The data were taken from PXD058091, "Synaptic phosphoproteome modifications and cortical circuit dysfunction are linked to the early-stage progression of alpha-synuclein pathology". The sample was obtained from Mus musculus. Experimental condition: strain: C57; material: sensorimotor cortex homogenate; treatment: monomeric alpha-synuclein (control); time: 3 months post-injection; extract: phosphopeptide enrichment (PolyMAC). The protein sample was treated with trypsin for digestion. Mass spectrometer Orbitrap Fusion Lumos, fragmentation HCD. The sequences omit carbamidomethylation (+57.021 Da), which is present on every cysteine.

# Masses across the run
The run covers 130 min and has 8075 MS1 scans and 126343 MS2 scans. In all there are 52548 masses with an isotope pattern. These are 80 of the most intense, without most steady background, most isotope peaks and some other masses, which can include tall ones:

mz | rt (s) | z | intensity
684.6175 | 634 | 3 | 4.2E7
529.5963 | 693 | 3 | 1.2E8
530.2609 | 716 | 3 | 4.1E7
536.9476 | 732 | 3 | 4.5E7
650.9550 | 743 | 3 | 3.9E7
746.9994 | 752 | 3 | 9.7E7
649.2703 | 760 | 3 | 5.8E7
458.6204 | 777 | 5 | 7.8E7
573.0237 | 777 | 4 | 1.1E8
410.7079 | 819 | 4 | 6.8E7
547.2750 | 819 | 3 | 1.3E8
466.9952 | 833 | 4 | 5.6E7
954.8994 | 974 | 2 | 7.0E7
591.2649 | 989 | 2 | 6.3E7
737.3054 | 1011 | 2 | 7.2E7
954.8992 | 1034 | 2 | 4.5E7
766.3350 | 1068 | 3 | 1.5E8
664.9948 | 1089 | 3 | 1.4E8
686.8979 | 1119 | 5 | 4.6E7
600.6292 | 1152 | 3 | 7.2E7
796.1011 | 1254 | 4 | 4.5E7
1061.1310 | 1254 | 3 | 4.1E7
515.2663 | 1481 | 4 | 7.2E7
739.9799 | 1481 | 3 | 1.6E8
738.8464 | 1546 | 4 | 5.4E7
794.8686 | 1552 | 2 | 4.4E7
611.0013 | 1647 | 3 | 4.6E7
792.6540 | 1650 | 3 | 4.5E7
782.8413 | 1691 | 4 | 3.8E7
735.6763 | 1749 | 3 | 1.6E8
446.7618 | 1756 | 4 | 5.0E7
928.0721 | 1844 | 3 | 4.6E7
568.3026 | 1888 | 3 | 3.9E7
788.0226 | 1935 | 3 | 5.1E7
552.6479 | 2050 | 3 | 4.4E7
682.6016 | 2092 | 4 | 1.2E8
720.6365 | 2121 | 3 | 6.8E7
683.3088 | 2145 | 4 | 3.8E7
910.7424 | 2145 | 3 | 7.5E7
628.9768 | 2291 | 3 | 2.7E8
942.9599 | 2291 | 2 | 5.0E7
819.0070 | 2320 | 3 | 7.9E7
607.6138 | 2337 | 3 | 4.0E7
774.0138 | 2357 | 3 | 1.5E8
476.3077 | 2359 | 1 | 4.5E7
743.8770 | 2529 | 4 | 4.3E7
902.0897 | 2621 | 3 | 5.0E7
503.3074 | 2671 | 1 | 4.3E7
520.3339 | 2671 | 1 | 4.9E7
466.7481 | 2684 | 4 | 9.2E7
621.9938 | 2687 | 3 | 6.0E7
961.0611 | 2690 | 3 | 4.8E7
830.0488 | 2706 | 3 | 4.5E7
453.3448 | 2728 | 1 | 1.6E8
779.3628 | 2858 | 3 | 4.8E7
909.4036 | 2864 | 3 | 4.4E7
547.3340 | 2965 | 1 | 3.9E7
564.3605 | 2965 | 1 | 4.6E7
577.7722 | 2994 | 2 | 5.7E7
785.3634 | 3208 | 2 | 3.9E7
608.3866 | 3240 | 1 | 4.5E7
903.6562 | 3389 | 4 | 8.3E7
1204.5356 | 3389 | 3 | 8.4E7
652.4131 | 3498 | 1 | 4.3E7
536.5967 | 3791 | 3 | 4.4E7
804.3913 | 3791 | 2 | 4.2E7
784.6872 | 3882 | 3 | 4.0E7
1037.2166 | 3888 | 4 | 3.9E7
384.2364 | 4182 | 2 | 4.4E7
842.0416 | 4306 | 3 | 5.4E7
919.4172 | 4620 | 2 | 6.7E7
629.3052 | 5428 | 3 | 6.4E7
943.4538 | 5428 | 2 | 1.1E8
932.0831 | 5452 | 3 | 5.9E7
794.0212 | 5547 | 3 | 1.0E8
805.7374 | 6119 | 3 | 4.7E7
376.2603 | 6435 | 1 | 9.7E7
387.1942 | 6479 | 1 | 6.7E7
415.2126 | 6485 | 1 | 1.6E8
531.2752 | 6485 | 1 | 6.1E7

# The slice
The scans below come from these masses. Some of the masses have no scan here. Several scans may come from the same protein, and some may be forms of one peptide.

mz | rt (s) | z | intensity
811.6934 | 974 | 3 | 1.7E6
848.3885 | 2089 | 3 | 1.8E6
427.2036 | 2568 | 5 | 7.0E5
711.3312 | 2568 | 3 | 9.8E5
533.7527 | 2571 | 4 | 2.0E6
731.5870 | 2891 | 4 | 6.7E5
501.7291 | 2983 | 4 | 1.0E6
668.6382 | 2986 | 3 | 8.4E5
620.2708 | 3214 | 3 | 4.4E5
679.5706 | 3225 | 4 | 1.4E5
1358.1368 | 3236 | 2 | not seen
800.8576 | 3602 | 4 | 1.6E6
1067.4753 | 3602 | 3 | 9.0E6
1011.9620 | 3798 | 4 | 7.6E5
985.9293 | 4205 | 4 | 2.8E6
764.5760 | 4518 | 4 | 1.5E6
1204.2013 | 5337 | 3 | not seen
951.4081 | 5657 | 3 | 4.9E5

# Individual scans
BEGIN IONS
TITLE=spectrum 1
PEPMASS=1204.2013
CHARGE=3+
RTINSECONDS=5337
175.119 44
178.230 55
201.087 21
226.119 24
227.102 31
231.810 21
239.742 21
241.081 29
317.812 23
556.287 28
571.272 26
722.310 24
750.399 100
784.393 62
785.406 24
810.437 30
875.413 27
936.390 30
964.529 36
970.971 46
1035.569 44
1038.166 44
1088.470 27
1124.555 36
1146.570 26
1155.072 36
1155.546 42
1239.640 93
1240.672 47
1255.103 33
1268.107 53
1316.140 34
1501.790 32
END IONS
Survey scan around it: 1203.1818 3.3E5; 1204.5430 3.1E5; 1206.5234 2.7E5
Explained peaks: y1 = 175.12, b5 = 556.29, b10-H2O^2+ = 571.27, y6 = 750.40, b7 = 784.39, y8 = 964.53, y9 = 1035.57, y13 = 1501.79
Proposed sequence: SPWGKLDPYDS(ph)S(ph)EDDKEYVGFATLPNQVHR [45%]; alternatively SPWGKLDPY(ph)DS(ph)SEDDKEYVGFATLPNQVHR [20%]; alternatively SPWGKLDPY(ph)DSS(ph)EDDKEYVGFATLPNQVHR [20%]; alternatively anything else [15%]
Source protein: Septin-4 (Septin4, P28661)

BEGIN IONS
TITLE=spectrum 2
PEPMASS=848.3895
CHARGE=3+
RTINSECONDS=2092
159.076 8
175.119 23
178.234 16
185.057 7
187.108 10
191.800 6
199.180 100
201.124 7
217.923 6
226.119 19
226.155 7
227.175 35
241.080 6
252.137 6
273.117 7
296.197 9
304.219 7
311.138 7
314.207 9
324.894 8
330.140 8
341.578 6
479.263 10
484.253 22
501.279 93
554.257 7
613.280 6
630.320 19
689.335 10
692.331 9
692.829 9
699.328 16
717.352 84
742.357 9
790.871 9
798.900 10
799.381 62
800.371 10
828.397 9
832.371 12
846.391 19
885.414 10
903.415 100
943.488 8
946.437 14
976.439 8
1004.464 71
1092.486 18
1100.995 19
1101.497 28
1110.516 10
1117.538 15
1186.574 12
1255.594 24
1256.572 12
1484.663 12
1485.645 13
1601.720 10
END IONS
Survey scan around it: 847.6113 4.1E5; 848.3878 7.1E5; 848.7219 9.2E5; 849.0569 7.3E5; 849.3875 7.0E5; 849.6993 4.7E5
Explained peaks: internal-SA = 159.08, y1 = 175.12, a2 = 199.18, internal-IS = 201.12, internal-PQ = 226.12, b2 = 227.18, internal-SAN = 273.12, b3-H2O = 296.20, b3 = 314.21, internal-SANG = 330.14, y4-NH3 = 484.25, y4 = 501.28, y5 = 630.32, y6 = 717.35, y7 = 846.39, y8 = 903.42, y9 = 1004.46, y10 = 1117.54, y11-H3PO4 = 1186.57
Proposed sequence: IISANGCKVDNSS(ph)LTGESEPQTR [70%]; alternatively IISANGCKVDNS(ph)SLTGESEPQTR [30%]
Source protein: Sodium/potassium-transporting ATPase subunit alpha-1 (Atp1a1, Q8VDN2)

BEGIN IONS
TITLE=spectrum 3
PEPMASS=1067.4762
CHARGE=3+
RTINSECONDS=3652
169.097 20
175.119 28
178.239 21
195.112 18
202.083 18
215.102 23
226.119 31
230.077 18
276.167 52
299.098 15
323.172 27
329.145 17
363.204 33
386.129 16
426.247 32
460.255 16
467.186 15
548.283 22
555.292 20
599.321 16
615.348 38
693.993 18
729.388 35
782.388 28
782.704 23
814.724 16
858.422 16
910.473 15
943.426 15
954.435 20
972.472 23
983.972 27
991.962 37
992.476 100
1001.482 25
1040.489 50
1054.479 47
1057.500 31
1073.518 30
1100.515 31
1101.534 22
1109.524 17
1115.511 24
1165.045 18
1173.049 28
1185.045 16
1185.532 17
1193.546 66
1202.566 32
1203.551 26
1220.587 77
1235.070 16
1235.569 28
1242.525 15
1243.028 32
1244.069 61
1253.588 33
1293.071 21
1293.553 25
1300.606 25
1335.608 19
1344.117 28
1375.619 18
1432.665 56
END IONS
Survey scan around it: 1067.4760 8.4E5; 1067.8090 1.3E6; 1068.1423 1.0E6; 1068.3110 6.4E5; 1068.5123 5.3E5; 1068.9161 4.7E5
Explained peaks: y1 = 175.12, internal-NS = 202.08, b2 = 215.10, internal-PQ = 226.12, internal-DN = 230.08, y2 = 276.17, b3 = 329.15, y5 = 615.35, y6 = 729.39, y7 = 858.42, y8 = 972.47, y17-H3PO4^2+ = 992.48, y9 = 1073.52, y19-H3PO4^2+ = 1100.52, y20-H3PO4^2+ = 1165.05, y21-H3PO4^2+ = 1193.55, y10-H2O = 1202.57, y10-NH3 = 1203.55, y10 = 1220.59, y21^2+ = 1242.53, y21^2+ isotope = 1243.03, y22-H3PO4^2+ = 1244.07, y22^2+ = 1293.07, y23-H3PO4^2+ = 1300.61, y11 = 1335.61, y24-H3PO4^2+ = 1344.12, y12 = 1432.67
Proposed sequence: VDNSSLTGESEPQTRS(ph)PDFTNENPLETR [80%]; alternatively VDNSSLTGES(ph)EPQTRSPDFTNENPLETR [10%]; alternatively VDNSSLTGESEPQT(ph)RSPDFTNENPLETR [10%]
Source protein: Sodium/potassium-transporting ATPase subunit alpha-1 (Atp1a1, Q8VDN2)

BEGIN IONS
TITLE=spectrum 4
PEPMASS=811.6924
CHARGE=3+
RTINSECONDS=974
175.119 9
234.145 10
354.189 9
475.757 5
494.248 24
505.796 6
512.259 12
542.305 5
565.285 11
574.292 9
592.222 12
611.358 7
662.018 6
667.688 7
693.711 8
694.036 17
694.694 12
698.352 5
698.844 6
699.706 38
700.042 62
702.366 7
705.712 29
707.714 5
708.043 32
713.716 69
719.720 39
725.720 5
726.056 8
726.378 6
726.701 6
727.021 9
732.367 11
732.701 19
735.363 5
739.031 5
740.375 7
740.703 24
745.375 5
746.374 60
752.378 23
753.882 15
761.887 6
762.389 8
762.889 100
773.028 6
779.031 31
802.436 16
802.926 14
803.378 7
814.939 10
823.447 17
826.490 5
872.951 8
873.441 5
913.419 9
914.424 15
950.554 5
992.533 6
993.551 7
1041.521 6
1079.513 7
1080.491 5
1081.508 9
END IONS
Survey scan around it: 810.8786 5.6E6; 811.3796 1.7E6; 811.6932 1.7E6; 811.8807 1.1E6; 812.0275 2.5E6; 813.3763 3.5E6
Explained peaks: y1 = 175.12, b4-H3PO4 = 354.19, y9^2+ = 505.80, b6-H3PO4 = 592.22, p-H3PO4^3+ = 779.03, y15-H3PO4^2+ = 823.45, y7 = 826.49, y9-NH3 = 993.55
Proposed sequence: RGAS(ph)AS(ph)PQGRQS(ph)PSPSTRPIR [75%]; alternatively RGAS(ph)AS(ph)PQGRQSPS(ph)PSTRPIR [5%]; alternatively anything else [20%]
Source protein: Serine/arginine repetitive matrix protein 1 (Srrm1, Q52KI8), if the peptide is right

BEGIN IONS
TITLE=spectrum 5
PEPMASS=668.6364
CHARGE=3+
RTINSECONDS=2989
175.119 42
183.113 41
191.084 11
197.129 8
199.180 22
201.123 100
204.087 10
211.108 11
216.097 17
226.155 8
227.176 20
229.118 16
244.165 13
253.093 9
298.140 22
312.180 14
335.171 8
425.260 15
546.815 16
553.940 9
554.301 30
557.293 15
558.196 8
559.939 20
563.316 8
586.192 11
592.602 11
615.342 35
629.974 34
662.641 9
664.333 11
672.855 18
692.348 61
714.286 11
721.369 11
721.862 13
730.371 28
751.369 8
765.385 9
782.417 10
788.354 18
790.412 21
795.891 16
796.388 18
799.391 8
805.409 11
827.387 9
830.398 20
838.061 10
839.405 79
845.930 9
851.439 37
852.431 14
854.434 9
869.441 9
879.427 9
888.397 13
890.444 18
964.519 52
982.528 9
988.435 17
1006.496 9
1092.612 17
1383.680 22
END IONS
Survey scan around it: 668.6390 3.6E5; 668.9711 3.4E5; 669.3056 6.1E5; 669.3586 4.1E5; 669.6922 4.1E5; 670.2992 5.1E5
Explained peaks: y1 = 175.12, a2 = 201.12, b2-H2O = 211.11, b2 = 229.12, internal-DH = 253.09, b3-H2O = 298.14, y2 = 312.18, y5^2+ = 335.17, y3 = 425.26, y9-H3PO4^2+ = 546.82, y4 = 554.30, y14^3+ = 592.60, y10-H3PO4^2+ = 615.34, p-H2O^3+ = 662.64, y10^2+ = 664.33, y11-H3PO4^2+ = 672.86, y12-H3PO4^2+ = 730.37, y6-NH3 = 765.39, y6 = 782.42, y13-H3PO4^2+ = 795.89, y13-H3PO4^2+ isotope = 796.39, y14-H3PO4^2+ = 839.41, y7-H3PO4 = 851.44, y14^2+ = 888.40, y8-H3PO4 = 964.52, y9-H3PO4 = 1092.61
Proposed sequence: EVSMDDHKLS(ph)LDELHR [99%]
Source protein: Sodium/potassium-transporting ATPase subunit alpha-1 (Atp1a1, Q8VDN2)

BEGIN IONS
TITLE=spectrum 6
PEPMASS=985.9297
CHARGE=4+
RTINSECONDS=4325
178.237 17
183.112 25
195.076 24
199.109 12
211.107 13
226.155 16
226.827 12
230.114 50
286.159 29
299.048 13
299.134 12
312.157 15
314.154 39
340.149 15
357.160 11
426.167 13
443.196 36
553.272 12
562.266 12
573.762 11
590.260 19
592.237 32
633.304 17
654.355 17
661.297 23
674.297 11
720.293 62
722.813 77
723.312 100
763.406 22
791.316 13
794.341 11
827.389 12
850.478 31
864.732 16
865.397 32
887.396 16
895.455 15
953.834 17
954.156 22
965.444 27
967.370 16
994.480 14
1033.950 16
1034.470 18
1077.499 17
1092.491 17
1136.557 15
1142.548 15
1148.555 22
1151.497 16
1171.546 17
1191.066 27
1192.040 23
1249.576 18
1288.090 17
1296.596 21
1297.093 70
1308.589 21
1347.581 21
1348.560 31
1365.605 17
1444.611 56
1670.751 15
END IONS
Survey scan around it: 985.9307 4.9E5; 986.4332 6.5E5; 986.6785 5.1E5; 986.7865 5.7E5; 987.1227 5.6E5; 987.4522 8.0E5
Explained peaks: internal-ATG = 230.11, b2 = 299.05, b3-H3PO4 = 314.15, b4-H3PO4 = 443.20, b5-H3PO4 = 590.26, y4 = 592.24, b6-H3PO4 = 661.30, y11^2+ = 674.30, y5 = 720.29, y12^2+ = 722.81, y12^2+ isotope = 723.31, b25^3+ = 864.73, b25-NH3^2+ = 1288.09, b25^2+ = 1296.60, b25^2+ isotope = 1297.09, y11 = 1347.58, y12 = 1444.61
Proposed sequence: MS(ph)LEFATGDSTQPNGGLSHTGTPKPPGVQMDQPCCR picked at isotope +2 [75%]; alternatively anything else [25%]
Source protein: Endophilin-A1 (Sh3gl2, Q62420), if the peptide is right

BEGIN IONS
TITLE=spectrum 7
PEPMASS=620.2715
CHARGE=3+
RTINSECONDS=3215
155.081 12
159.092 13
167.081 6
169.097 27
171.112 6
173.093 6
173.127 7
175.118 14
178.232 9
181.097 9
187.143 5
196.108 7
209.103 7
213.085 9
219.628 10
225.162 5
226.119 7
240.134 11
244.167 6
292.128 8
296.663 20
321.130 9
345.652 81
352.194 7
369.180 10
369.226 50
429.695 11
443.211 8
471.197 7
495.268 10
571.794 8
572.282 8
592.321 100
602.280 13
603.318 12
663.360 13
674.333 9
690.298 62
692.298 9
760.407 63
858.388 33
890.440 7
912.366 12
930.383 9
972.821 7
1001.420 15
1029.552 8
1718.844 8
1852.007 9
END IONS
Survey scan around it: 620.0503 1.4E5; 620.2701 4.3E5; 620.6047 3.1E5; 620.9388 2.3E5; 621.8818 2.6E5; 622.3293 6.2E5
Explained peaks: internal-GP = 155.08, Imm-W = 159.09, internal-AP = 169.10, y1 = 175.12, y4-H3PO4^2+ = 219.63, internal-GAP = 226.12, internal-APA = 240.13, y6-H3PO4^2+ = 296.66, y6^2+ = 345.65, y3-NH3 = 352.19, y3 = 369.23, y8^2+ = 429.70, a5 = 443.21, b5 = 471.20, y5-H3PO4 = 495.27, y6-H3PO4 = 592.32, y7-H3PO4 = 663.36, y6 = 690.30, y8-H3PO4 = 760.41, y8 = 858.39, b9-H2O = 912.37, b9 = 930.38, b10 = 1001.42
Proposed sequence: GGPCVESWGAPAPGS(ph)PPR [99%]
Source protein: Calcium/calmodulin-dependent protein kinase kinase 2 (Camkk2, Q8C078)

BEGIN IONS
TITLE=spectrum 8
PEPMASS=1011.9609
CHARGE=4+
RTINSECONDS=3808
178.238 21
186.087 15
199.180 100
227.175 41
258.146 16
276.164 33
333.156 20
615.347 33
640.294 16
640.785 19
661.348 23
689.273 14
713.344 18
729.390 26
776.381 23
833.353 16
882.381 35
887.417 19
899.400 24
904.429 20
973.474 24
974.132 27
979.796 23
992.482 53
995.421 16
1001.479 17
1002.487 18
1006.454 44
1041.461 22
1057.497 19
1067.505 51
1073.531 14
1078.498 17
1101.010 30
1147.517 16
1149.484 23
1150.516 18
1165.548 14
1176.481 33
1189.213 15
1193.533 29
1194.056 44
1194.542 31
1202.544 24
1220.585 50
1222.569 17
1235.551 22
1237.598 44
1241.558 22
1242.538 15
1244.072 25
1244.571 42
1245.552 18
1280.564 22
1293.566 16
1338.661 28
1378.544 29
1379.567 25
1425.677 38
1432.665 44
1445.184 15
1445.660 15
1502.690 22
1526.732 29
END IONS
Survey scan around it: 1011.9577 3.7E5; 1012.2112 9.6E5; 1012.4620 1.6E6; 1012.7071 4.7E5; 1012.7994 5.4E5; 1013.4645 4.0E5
Explained peaks: a2 = 199.18, b2 = 227.18, y2 = 276.16, y5 = 615.35, y6 = 729.39, y17-H3PO4^2+ = 992.48, y17^2+ = 1041.46, y9 = 1073.53, y19^2+ = 1149.48, y21-H3PO4^2+ = 1193.53, y10 = 1220.59, y21^2+ = 1242.54, y22-H3PO4^2+ = 1244.07, y22-H3PO4^2+ isotope = 1244.57, y12 = 1432.67, y13-NH3 = 1502.69
Proposed sequence: IISAN(deam)GCKVDNSSLTGESEPQT(ph)RSPDFTNENPLETR [40%]; alternatively IISANGCKVDNSSLTGESEPQTRS(ph)PDFTNENPLETR picked at isotope +1 [30%]; alternatively IISANGCKVDN(deam)SSLTGESEPQT(ph)RSPDFTNENPLETR [15%]; alternatively anything else [15%]
Source protein: Sodium/potassium-transporting ATPase subunit alpha-1 (Atp1a1, Q8VDN2)

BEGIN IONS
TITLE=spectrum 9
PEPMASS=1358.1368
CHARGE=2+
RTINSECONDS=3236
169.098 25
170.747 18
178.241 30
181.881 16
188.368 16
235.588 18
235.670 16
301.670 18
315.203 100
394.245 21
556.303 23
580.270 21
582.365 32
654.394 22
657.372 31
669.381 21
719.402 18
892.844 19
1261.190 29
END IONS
Explained peaks: internal-PA = 169.10, y3 = 315.20, b4 = 394.25, y6 = 582.37, b7-H3PO4 = 657.37, y7 = 669.38
Proposed sequence: KPPAPPS(ph)PVQSQS(ph)PSTNWSPAVPAK [20%]; alternatively KPPAPPS(ph)PVQSQSPS(ph)TNWSPAVPAK [10%]; alternatively KPPAPPS(ph)PVQSQSPSTNWS(ph)PAVPAK [5%]; alternatively KPPAPPS(ph)PVQS(ph)QSPSTNWSPAVPAK [5%]; alternatively anything else [60%]
Source protein: Serine/arginine repetitive matrix protein 1 (Srrm1, Q52KI8), if the peptide is right

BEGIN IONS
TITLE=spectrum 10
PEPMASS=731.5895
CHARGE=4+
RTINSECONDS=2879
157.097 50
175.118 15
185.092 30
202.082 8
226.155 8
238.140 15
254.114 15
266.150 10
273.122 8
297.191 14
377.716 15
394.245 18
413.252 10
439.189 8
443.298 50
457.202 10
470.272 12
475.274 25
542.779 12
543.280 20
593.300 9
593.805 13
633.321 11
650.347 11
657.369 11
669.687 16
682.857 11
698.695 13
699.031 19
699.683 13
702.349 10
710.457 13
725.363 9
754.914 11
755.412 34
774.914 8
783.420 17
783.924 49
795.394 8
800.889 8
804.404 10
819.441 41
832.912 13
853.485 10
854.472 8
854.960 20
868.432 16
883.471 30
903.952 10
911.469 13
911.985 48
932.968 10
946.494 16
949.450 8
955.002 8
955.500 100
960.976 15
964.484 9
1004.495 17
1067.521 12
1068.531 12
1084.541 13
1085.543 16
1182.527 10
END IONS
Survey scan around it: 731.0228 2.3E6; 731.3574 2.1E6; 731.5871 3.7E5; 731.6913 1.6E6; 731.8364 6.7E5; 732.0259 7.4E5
Explained peaks: b2 = 226.16, b8-H3PO4^2+ = 377.72, b4 = 394.25, y4 = 443.30, b7-H3PO4 = 657.37, y13-H3PO4^2+ = 682.86, y7 = 710.46, b9-H3PO4 = 853.49
Proposed sequence: KPPAPPS(ph)PVQSQS(ph)PSTNWS(ph)PAVPAKK [20%]; alternatively KPPAPPS(ph)PVQSQS(ph)PS(ph)TNWSPAVPAKK [20%]; alternatively KPPAPPS(ph)PVQSQS(ph)PST(ph)NWSPAVPAKK [15%]; alternatively KPPAPPS(ph)PVQS(ph)QS(ph)PSTNWSPAVPAKK [10%]; alternatively anything else [35%]
Source protein: Serine/arginine repetitive matrix protein 1 (Srrm1, Q52KI8), if the peptide is right

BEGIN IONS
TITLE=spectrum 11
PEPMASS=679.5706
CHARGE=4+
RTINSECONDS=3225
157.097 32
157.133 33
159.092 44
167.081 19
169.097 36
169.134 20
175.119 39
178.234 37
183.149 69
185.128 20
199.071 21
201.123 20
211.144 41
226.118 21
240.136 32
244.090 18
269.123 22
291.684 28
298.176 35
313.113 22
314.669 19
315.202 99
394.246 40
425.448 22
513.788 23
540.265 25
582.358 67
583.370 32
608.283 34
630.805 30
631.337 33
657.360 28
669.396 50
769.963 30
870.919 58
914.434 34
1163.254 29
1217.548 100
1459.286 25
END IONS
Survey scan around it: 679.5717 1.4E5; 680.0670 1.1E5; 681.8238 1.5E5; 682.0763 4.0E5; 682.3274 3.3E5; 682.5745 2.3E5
Explained peaks: Imm-W = 159.09, y2-NH3 = 201.12, y6^2+ = 291.68, y3-NH3 = 298.18, y3 = 315.20, b4 = 394.25, b10^2+ = 540.27, y6 = 582.36, b7-H3PO4 = 657.36, y7 = 669.40
Proposed sequence: KPPAPPS(ph)PVQSQS(ph)PSTNWSPAVPAK [50%]; alternatively KPPAPPS(ph)PVQSQSPS(ph)TNWSPAVPAK [10%]; alternatively KPPAPPS(ph)PVQS(ph)QSPSTNWSPAVPAK [10%]; alternatively KPPAPPS(ph)PVQSQSPST(ph)NWSPAVPAK [5%]; alternatively anything else [25%]
Source protein: Serine/arginine repetitive matrix protein 1 (Srrm1, Q52KI8), if the peptide is right

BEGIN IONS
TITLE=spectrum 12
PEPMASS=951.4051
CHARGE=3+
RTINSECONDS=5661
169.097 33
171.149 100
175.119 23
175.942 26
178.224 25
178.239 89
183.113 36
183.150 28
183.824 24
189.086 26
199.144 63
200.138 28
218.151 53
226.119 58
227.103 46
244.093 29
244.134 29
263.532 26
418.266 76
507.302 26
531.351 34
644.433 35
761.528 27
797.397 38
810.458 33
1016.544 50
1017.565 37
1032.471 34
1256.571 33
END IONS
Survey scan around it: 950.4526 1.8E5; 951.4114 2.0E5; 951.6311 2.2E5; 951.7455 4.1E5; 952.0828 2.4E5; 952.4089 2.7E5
Explained peaks: a2 = 171.15, b2 = 199.14, y2-H2O = 200.14, y2 = 218.15, y4 = 418.27, y5 = 531.35, y6 = 644.43
Proposed sequence: VVIDS(ph)DTEDS(ph)GSDENLDQELLSLAK [20%]; alternatively VVIDS(ph)DTEDSGS(ph)DENLDQELLSLAK [20%]; alternatively VVIDSDTEDS(ph)GS(ph)DENLDQELLSLAK [20%]; alternatively VVIDS(ph)DT(ph)EDSGSDENLDQELLSLAK [10%]; alternatively anything else [30%]
Source protein: RNA polymerase-associated protein RTF1 homolog (Rtf1, A2AQ19), if the peptide is right

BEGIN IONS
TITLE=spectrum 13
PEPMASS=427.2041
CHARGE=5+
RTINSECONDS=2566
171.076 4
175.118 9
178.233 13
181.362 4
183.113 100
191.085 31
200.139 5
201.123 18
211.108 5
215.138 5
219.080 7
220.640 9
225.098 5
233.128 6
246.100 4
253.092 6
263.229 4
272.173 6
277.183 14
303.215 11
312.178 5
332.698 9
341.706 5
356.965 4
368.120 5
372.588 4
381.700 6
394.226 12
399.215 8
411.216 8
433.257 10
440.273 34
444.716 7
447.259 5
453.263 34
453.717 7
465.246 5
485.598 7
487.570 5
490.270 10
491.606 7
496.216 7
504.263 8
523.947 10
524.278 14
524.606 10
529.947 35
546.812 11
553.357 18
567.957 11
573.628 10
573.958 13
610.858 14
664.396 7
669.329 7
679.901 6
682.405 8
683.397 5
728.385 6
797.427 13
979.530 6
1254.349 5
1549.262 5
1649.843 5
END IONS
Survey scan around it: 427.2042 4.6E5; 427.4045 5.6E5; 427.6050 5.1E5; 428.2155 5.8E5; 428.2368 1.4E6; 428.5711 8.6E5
Against scan 5, the neutral mass is about 128.10 Da heavier. Shifted by that mass, divided by the ion's charge: that scan's y1 to 303.22 (y2 here), y2 to 440.27 (y3 here), y3 to 553.36 (y4 here), y4 to 682.41 (y5 here), y5^2+ to 399.22 (y6^2+ here).
Explained peaks: a2 = 201.12, b2-H2O = 211.11, y3^2+ = 220.64, y4^2+ = 277.18, y2 = 303.22, y5-H2O^2+ = 332.70, y5^2+ = 341.71, internal-DDH = 368.12, y6^2+ = 399.22, y3 = 440.27, y8-H3PO4^2+ = 490.27, internal-DDHK = 496.22, y9-H3PO4^2+ = 546.81, y4 = 553.36, y10-H3PO4^2+ = 610.86, y5-H2O = 664.40, y5 = 682.41, y11^2+ = 728.39, y6 = 797.43, y8-H3PO4 = 979.53
Proposed sequence: EVSMDDHKLS(ph)LDELHRK [99%]
Source protein: Sodium/potassium-transporting ATPase subunit alpha-1 (Atp1a1, Q8VDN2)

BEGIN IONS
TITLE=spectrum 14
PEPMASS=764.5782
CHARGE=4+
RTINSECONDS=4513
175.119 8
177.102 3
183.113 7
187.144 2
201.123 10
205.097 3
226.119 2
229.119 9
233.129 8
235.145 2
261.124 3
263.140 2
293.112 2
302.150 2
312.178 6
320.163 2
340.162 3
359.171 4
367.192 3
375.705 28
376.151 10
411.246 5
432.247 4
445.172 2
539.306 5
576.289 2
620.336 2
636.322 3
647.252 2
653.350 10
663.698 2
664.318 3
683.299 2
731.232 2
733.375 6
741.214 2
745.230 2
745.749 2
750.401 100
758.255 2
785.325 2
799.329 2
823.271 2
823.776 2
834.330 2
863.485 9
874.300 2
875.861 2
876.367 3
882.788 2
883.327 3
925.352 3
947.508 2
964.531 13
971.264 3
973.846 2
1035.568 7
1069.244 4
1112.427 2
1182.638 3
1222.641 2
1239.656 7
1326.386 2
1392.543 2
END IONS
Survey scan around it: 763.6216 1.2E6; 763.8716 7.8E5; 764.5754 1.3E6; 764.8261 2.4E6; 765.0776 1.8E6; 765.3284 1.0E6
Explained peaks: y1 = 175.12, internal-GF-CO = 177.10, a2 = 201.12, internal-GF = 205.10, b2 = 229.12, internal-PY-CO = 233.13, internal-YV-CO = 235.15, internal-PY = 261.12, internal-YV = 263.14, internal-EY = 293.11, y2 = 312.18, internal-YVG = 320.16, internal-PNQ = 340.16, y6-NH3^2+ = 367.19, y6^2+ = 375.71, internal-DPY = 376.15, y3 = 411.25, y7^2+ = 432.25, y4 = 539.31, internal-PNQVH = 576.29, y11^2+ = 620.34, y5-NH3 = 636.32, y5 = 653.35, y6-NH3 = 733.38, y6 = 750.40, y7 = 863.49, y8-NH3 = 947.51, y8 = 964.53, y9 = 1035.57, y10 = 1182.64, y11-NH3 = 1222.64, y11 = 1239.66
Proposed sequence: LDPYDS(ph)S(ph)EDDKEYVGFATLPNQVHR [35%]; alternatively LDPY(ph)DSS(ph)EDDKEYVGFATLPNQVHR [20%]; alternatively LDPY(ph)DS(ph)SEDDKEYVGFATLPNQVHR [20%]; alternatively LDPYDS(ph)SEDDKEY(ph)VGFATLPNQVHR [10%]; alternatively anything else [15%]
Source protein: Septin-4 (Septin4, P28661)

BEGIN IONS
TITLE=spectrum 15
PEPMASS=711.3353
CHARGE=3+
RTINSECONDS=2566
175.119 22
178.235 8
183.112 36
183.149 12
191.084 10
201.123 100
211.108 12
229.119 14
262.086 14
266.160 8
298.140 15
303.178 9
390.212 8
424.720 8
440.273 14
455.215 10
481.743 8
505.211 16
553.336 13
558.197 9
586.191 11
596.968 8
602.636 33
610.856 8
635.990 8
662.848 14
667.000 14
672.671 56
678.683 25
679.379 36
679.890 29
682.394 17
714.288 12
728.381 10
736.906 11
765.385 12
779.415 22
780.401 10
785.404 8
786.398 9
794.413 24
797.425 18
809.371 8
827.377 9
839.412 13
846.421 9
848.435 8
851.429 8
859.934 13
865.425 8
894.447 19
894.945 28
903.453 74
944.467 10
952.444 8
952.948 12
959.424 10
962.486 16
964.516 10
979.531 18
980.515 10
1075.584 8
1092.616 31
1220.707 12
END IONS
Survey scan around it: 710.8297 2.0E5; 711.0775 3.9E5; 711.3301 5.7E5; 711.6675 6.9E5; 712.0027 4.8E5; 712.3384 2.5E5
The same neutral mass as scan 13, in a different charge state and at about the same time. Recurring here: that scan's y3, y5, y6 and y11^2+.
Explained peaks: a2 = 201.12, b2-H2O = 211.11, b2 = 229.12, internal-HK = 266.16, b3-H2O = 298.14, y6-H2O^2+ = 390.21, y3 = 440.27, y10-H3PO4^2+ = 610.86, p-H3PO4^3+ = 678.68, y11-H3PO4^2+ = 679.38, y5 = 682.39, y11^2+ = 728.38, y12-H3PO4^2+ = 736.91, y6-H2O = 779.42, y6-NH3 = 780.40, y13-H3PO4^2+ = 794.41, y6 = 797.43, y14-H3PO4^2+ = 859.93, y15-H3PO4^2+ = 903.45, b16-H3PO4^2+ = 944.47, y15^2+ = 952.44, y15^2+ isotope = 952.95, y8-H3PO4 = 979.53, y9-H3PO4 = 1092.62, y10-H3PO4 = 1220.71
Proposed sequence: EVSMDDHKLS(ph)LDELHRK [99%]
Source protein: Sodium/potassium-transporting ATPase subunit alpha-1 (Atp1a1, Q8VDN2)

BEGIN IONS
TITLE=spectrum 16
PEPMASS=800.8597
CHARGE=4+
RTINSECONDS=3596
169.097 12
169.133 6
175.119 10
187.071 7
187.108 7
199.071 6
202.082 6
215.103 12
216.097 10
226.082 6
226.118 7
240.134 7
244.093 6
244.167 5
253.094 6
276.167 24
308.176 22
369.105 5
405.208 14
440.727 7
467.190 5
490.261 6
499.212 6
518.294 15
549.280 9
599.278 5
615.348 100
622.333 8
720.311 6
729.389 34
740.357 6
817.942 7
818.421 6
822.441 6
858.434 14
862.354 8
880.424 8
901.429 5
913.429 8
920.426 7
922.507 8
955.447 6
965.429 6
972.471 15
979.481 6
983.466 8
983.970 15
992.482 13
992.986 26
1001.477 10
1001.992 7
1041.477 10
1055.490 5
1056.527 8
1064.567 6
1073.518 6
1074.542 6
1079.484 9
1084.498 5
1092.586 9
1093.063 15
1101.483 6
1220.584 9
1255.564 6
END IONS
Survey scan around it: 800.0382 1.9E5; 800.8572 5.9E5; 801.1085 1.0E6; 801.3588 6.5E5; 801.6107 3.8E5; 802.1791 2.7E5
Explained peaks: y1 = 175.12, internal-GE = 187.07, a2 = 187.11, internal-NS = 202.08, b2 = 215.10, internal-TN = 216.10, internal-NE-H2O = 226.08, internal-PQ = 226.12, internal-NE = 244.09, y2 = 276.17, y5^2+ = 308.18, y3 = 405.21, y4 = 518.29, y5 = 615.35, y6 = 729.39, y7 = 858.43, y8-NH3 = 955.45, y8 = 972.47, y17-H3PO4^2+ = 992.48, y17-H3PO4^2+ isotope = 992.99, y17^2+ = 1041.48, y9 = 1073.52, b11-H2O = 1101.48, y10 = 1220.58
Proposed sequence: VDNSSLTGESEPQTRS(ph)PDFTNENPLETR [60%]; alternatively VDNSSLTGESEPQT(ph)RSPDFTNENPLETR [10%]; alternatively VDNSS(ph)LTGESEPQTRSPDFTNENPLETR [5%]; alternatively VDNS(ph)SLTGESEPQTRSPDFTNENPLETR [5%]; alternatively anything else [20%]
Source protein: Sodium/potassium-transporting ATPase subunit alpha-1 (Atp1a1, Q8VDN2)

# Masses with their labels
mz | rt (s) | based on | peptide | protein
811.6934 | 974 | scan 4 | RGAS(ph)AS(ph)PQGRQS(ph)PSPSTRPIR (uncertain) | Srrm1, if the peptide is right
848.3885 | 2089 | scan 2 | IISANGCKVDNSS(ph)LTGESEPQTR (site uncertain) | Atp1a1
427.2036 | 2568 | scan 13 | EVSMDDHKLS(ph)LDELHRK | Atp1a1
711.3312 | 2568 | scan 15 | EVSMDDHKLS(ph)LDELHRK | Atp1a1
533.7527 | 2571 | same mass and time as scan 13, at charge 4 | EVSMDDHKLS(ph)LDELHRK | Atp1a1
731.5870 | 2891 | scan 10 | KPPAPPS(ph)PVQSQS(ph)PSTNWS(ph)PAVPAKK (only a guess) | Srrm1, if the peptide is right
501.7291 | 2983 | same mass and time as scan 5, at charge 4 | EVSMDDHKLS(ph)LDELHR | Atp1a1
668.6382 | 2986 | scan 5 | EVSMDDHKLS(ph)LDELHR | Atp1a1
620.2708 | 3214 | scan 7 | GGPCVESWGAPAPGS(ph)PPR | Camkk2
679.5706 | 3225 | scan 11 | KPPAPPS(ph)PVQSQS(ph)PSTNWSPAVPAK (uncertain) | Srrm1, if the peptide is right
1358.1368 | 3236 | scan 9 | KPPAPPS(ph)PVQSQS(ph)PSTNWSPAVPAK (only a guess) | Srrm1, if the peptide is right
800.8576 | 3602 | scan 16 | VDNSSLTGESEPQTRS(ph)PDFTNENPLETR (site uncertain) | Atp1a1
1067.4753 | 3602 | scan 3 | VDNSSLTGESEPQTRS(ph)PDFTNENPLETR (site uncertain) | Atp1a1
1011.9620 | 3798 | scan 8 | IISAN(deam)GCKVDNSSLTGESEPQT(ph)RSPDFTNENPLETR (modification uncertain) | Atp1a1
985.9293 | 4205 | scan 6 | MS(ph)LEFATGDSTQPNGGLSHTGTPKPPGVQMDQPCCR picked at isotope +2 (uncertain) | Sh3gl2, if the peptide is right
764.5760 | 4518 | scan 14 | LDPYDS(ph)S(ph)EDDKEYVGFATLPNQVHR (site uncertain) | Septin4
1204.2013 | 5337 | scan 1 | SPWGKLDPYDS(ph)S(ph)EDDKEYVGFATLPNQVHR (site uncertain) | Septin4
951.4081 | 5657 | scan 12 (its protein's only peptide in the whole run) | VVIDS(ph)DTEDS(ph)GSDENLDQELLSLAK (only a guess) | Rtf1, if the peptide is right (rests on one peptide)

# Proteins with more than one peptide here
- Scans 1 and 14: 2 peptides of Septin-4 (Septin4, P28661). These scans cover residues 107-136 of its 478 residues.
- Scans 2, 3, 5, 8, 13, 15 and 16: 5 peptides of Sodium/potassium-transporting ATPase subunit alpha-1 (Atp1a1, Q8VDN2). These scans cover residues 38-54 and 205-240 of its 1023 residues.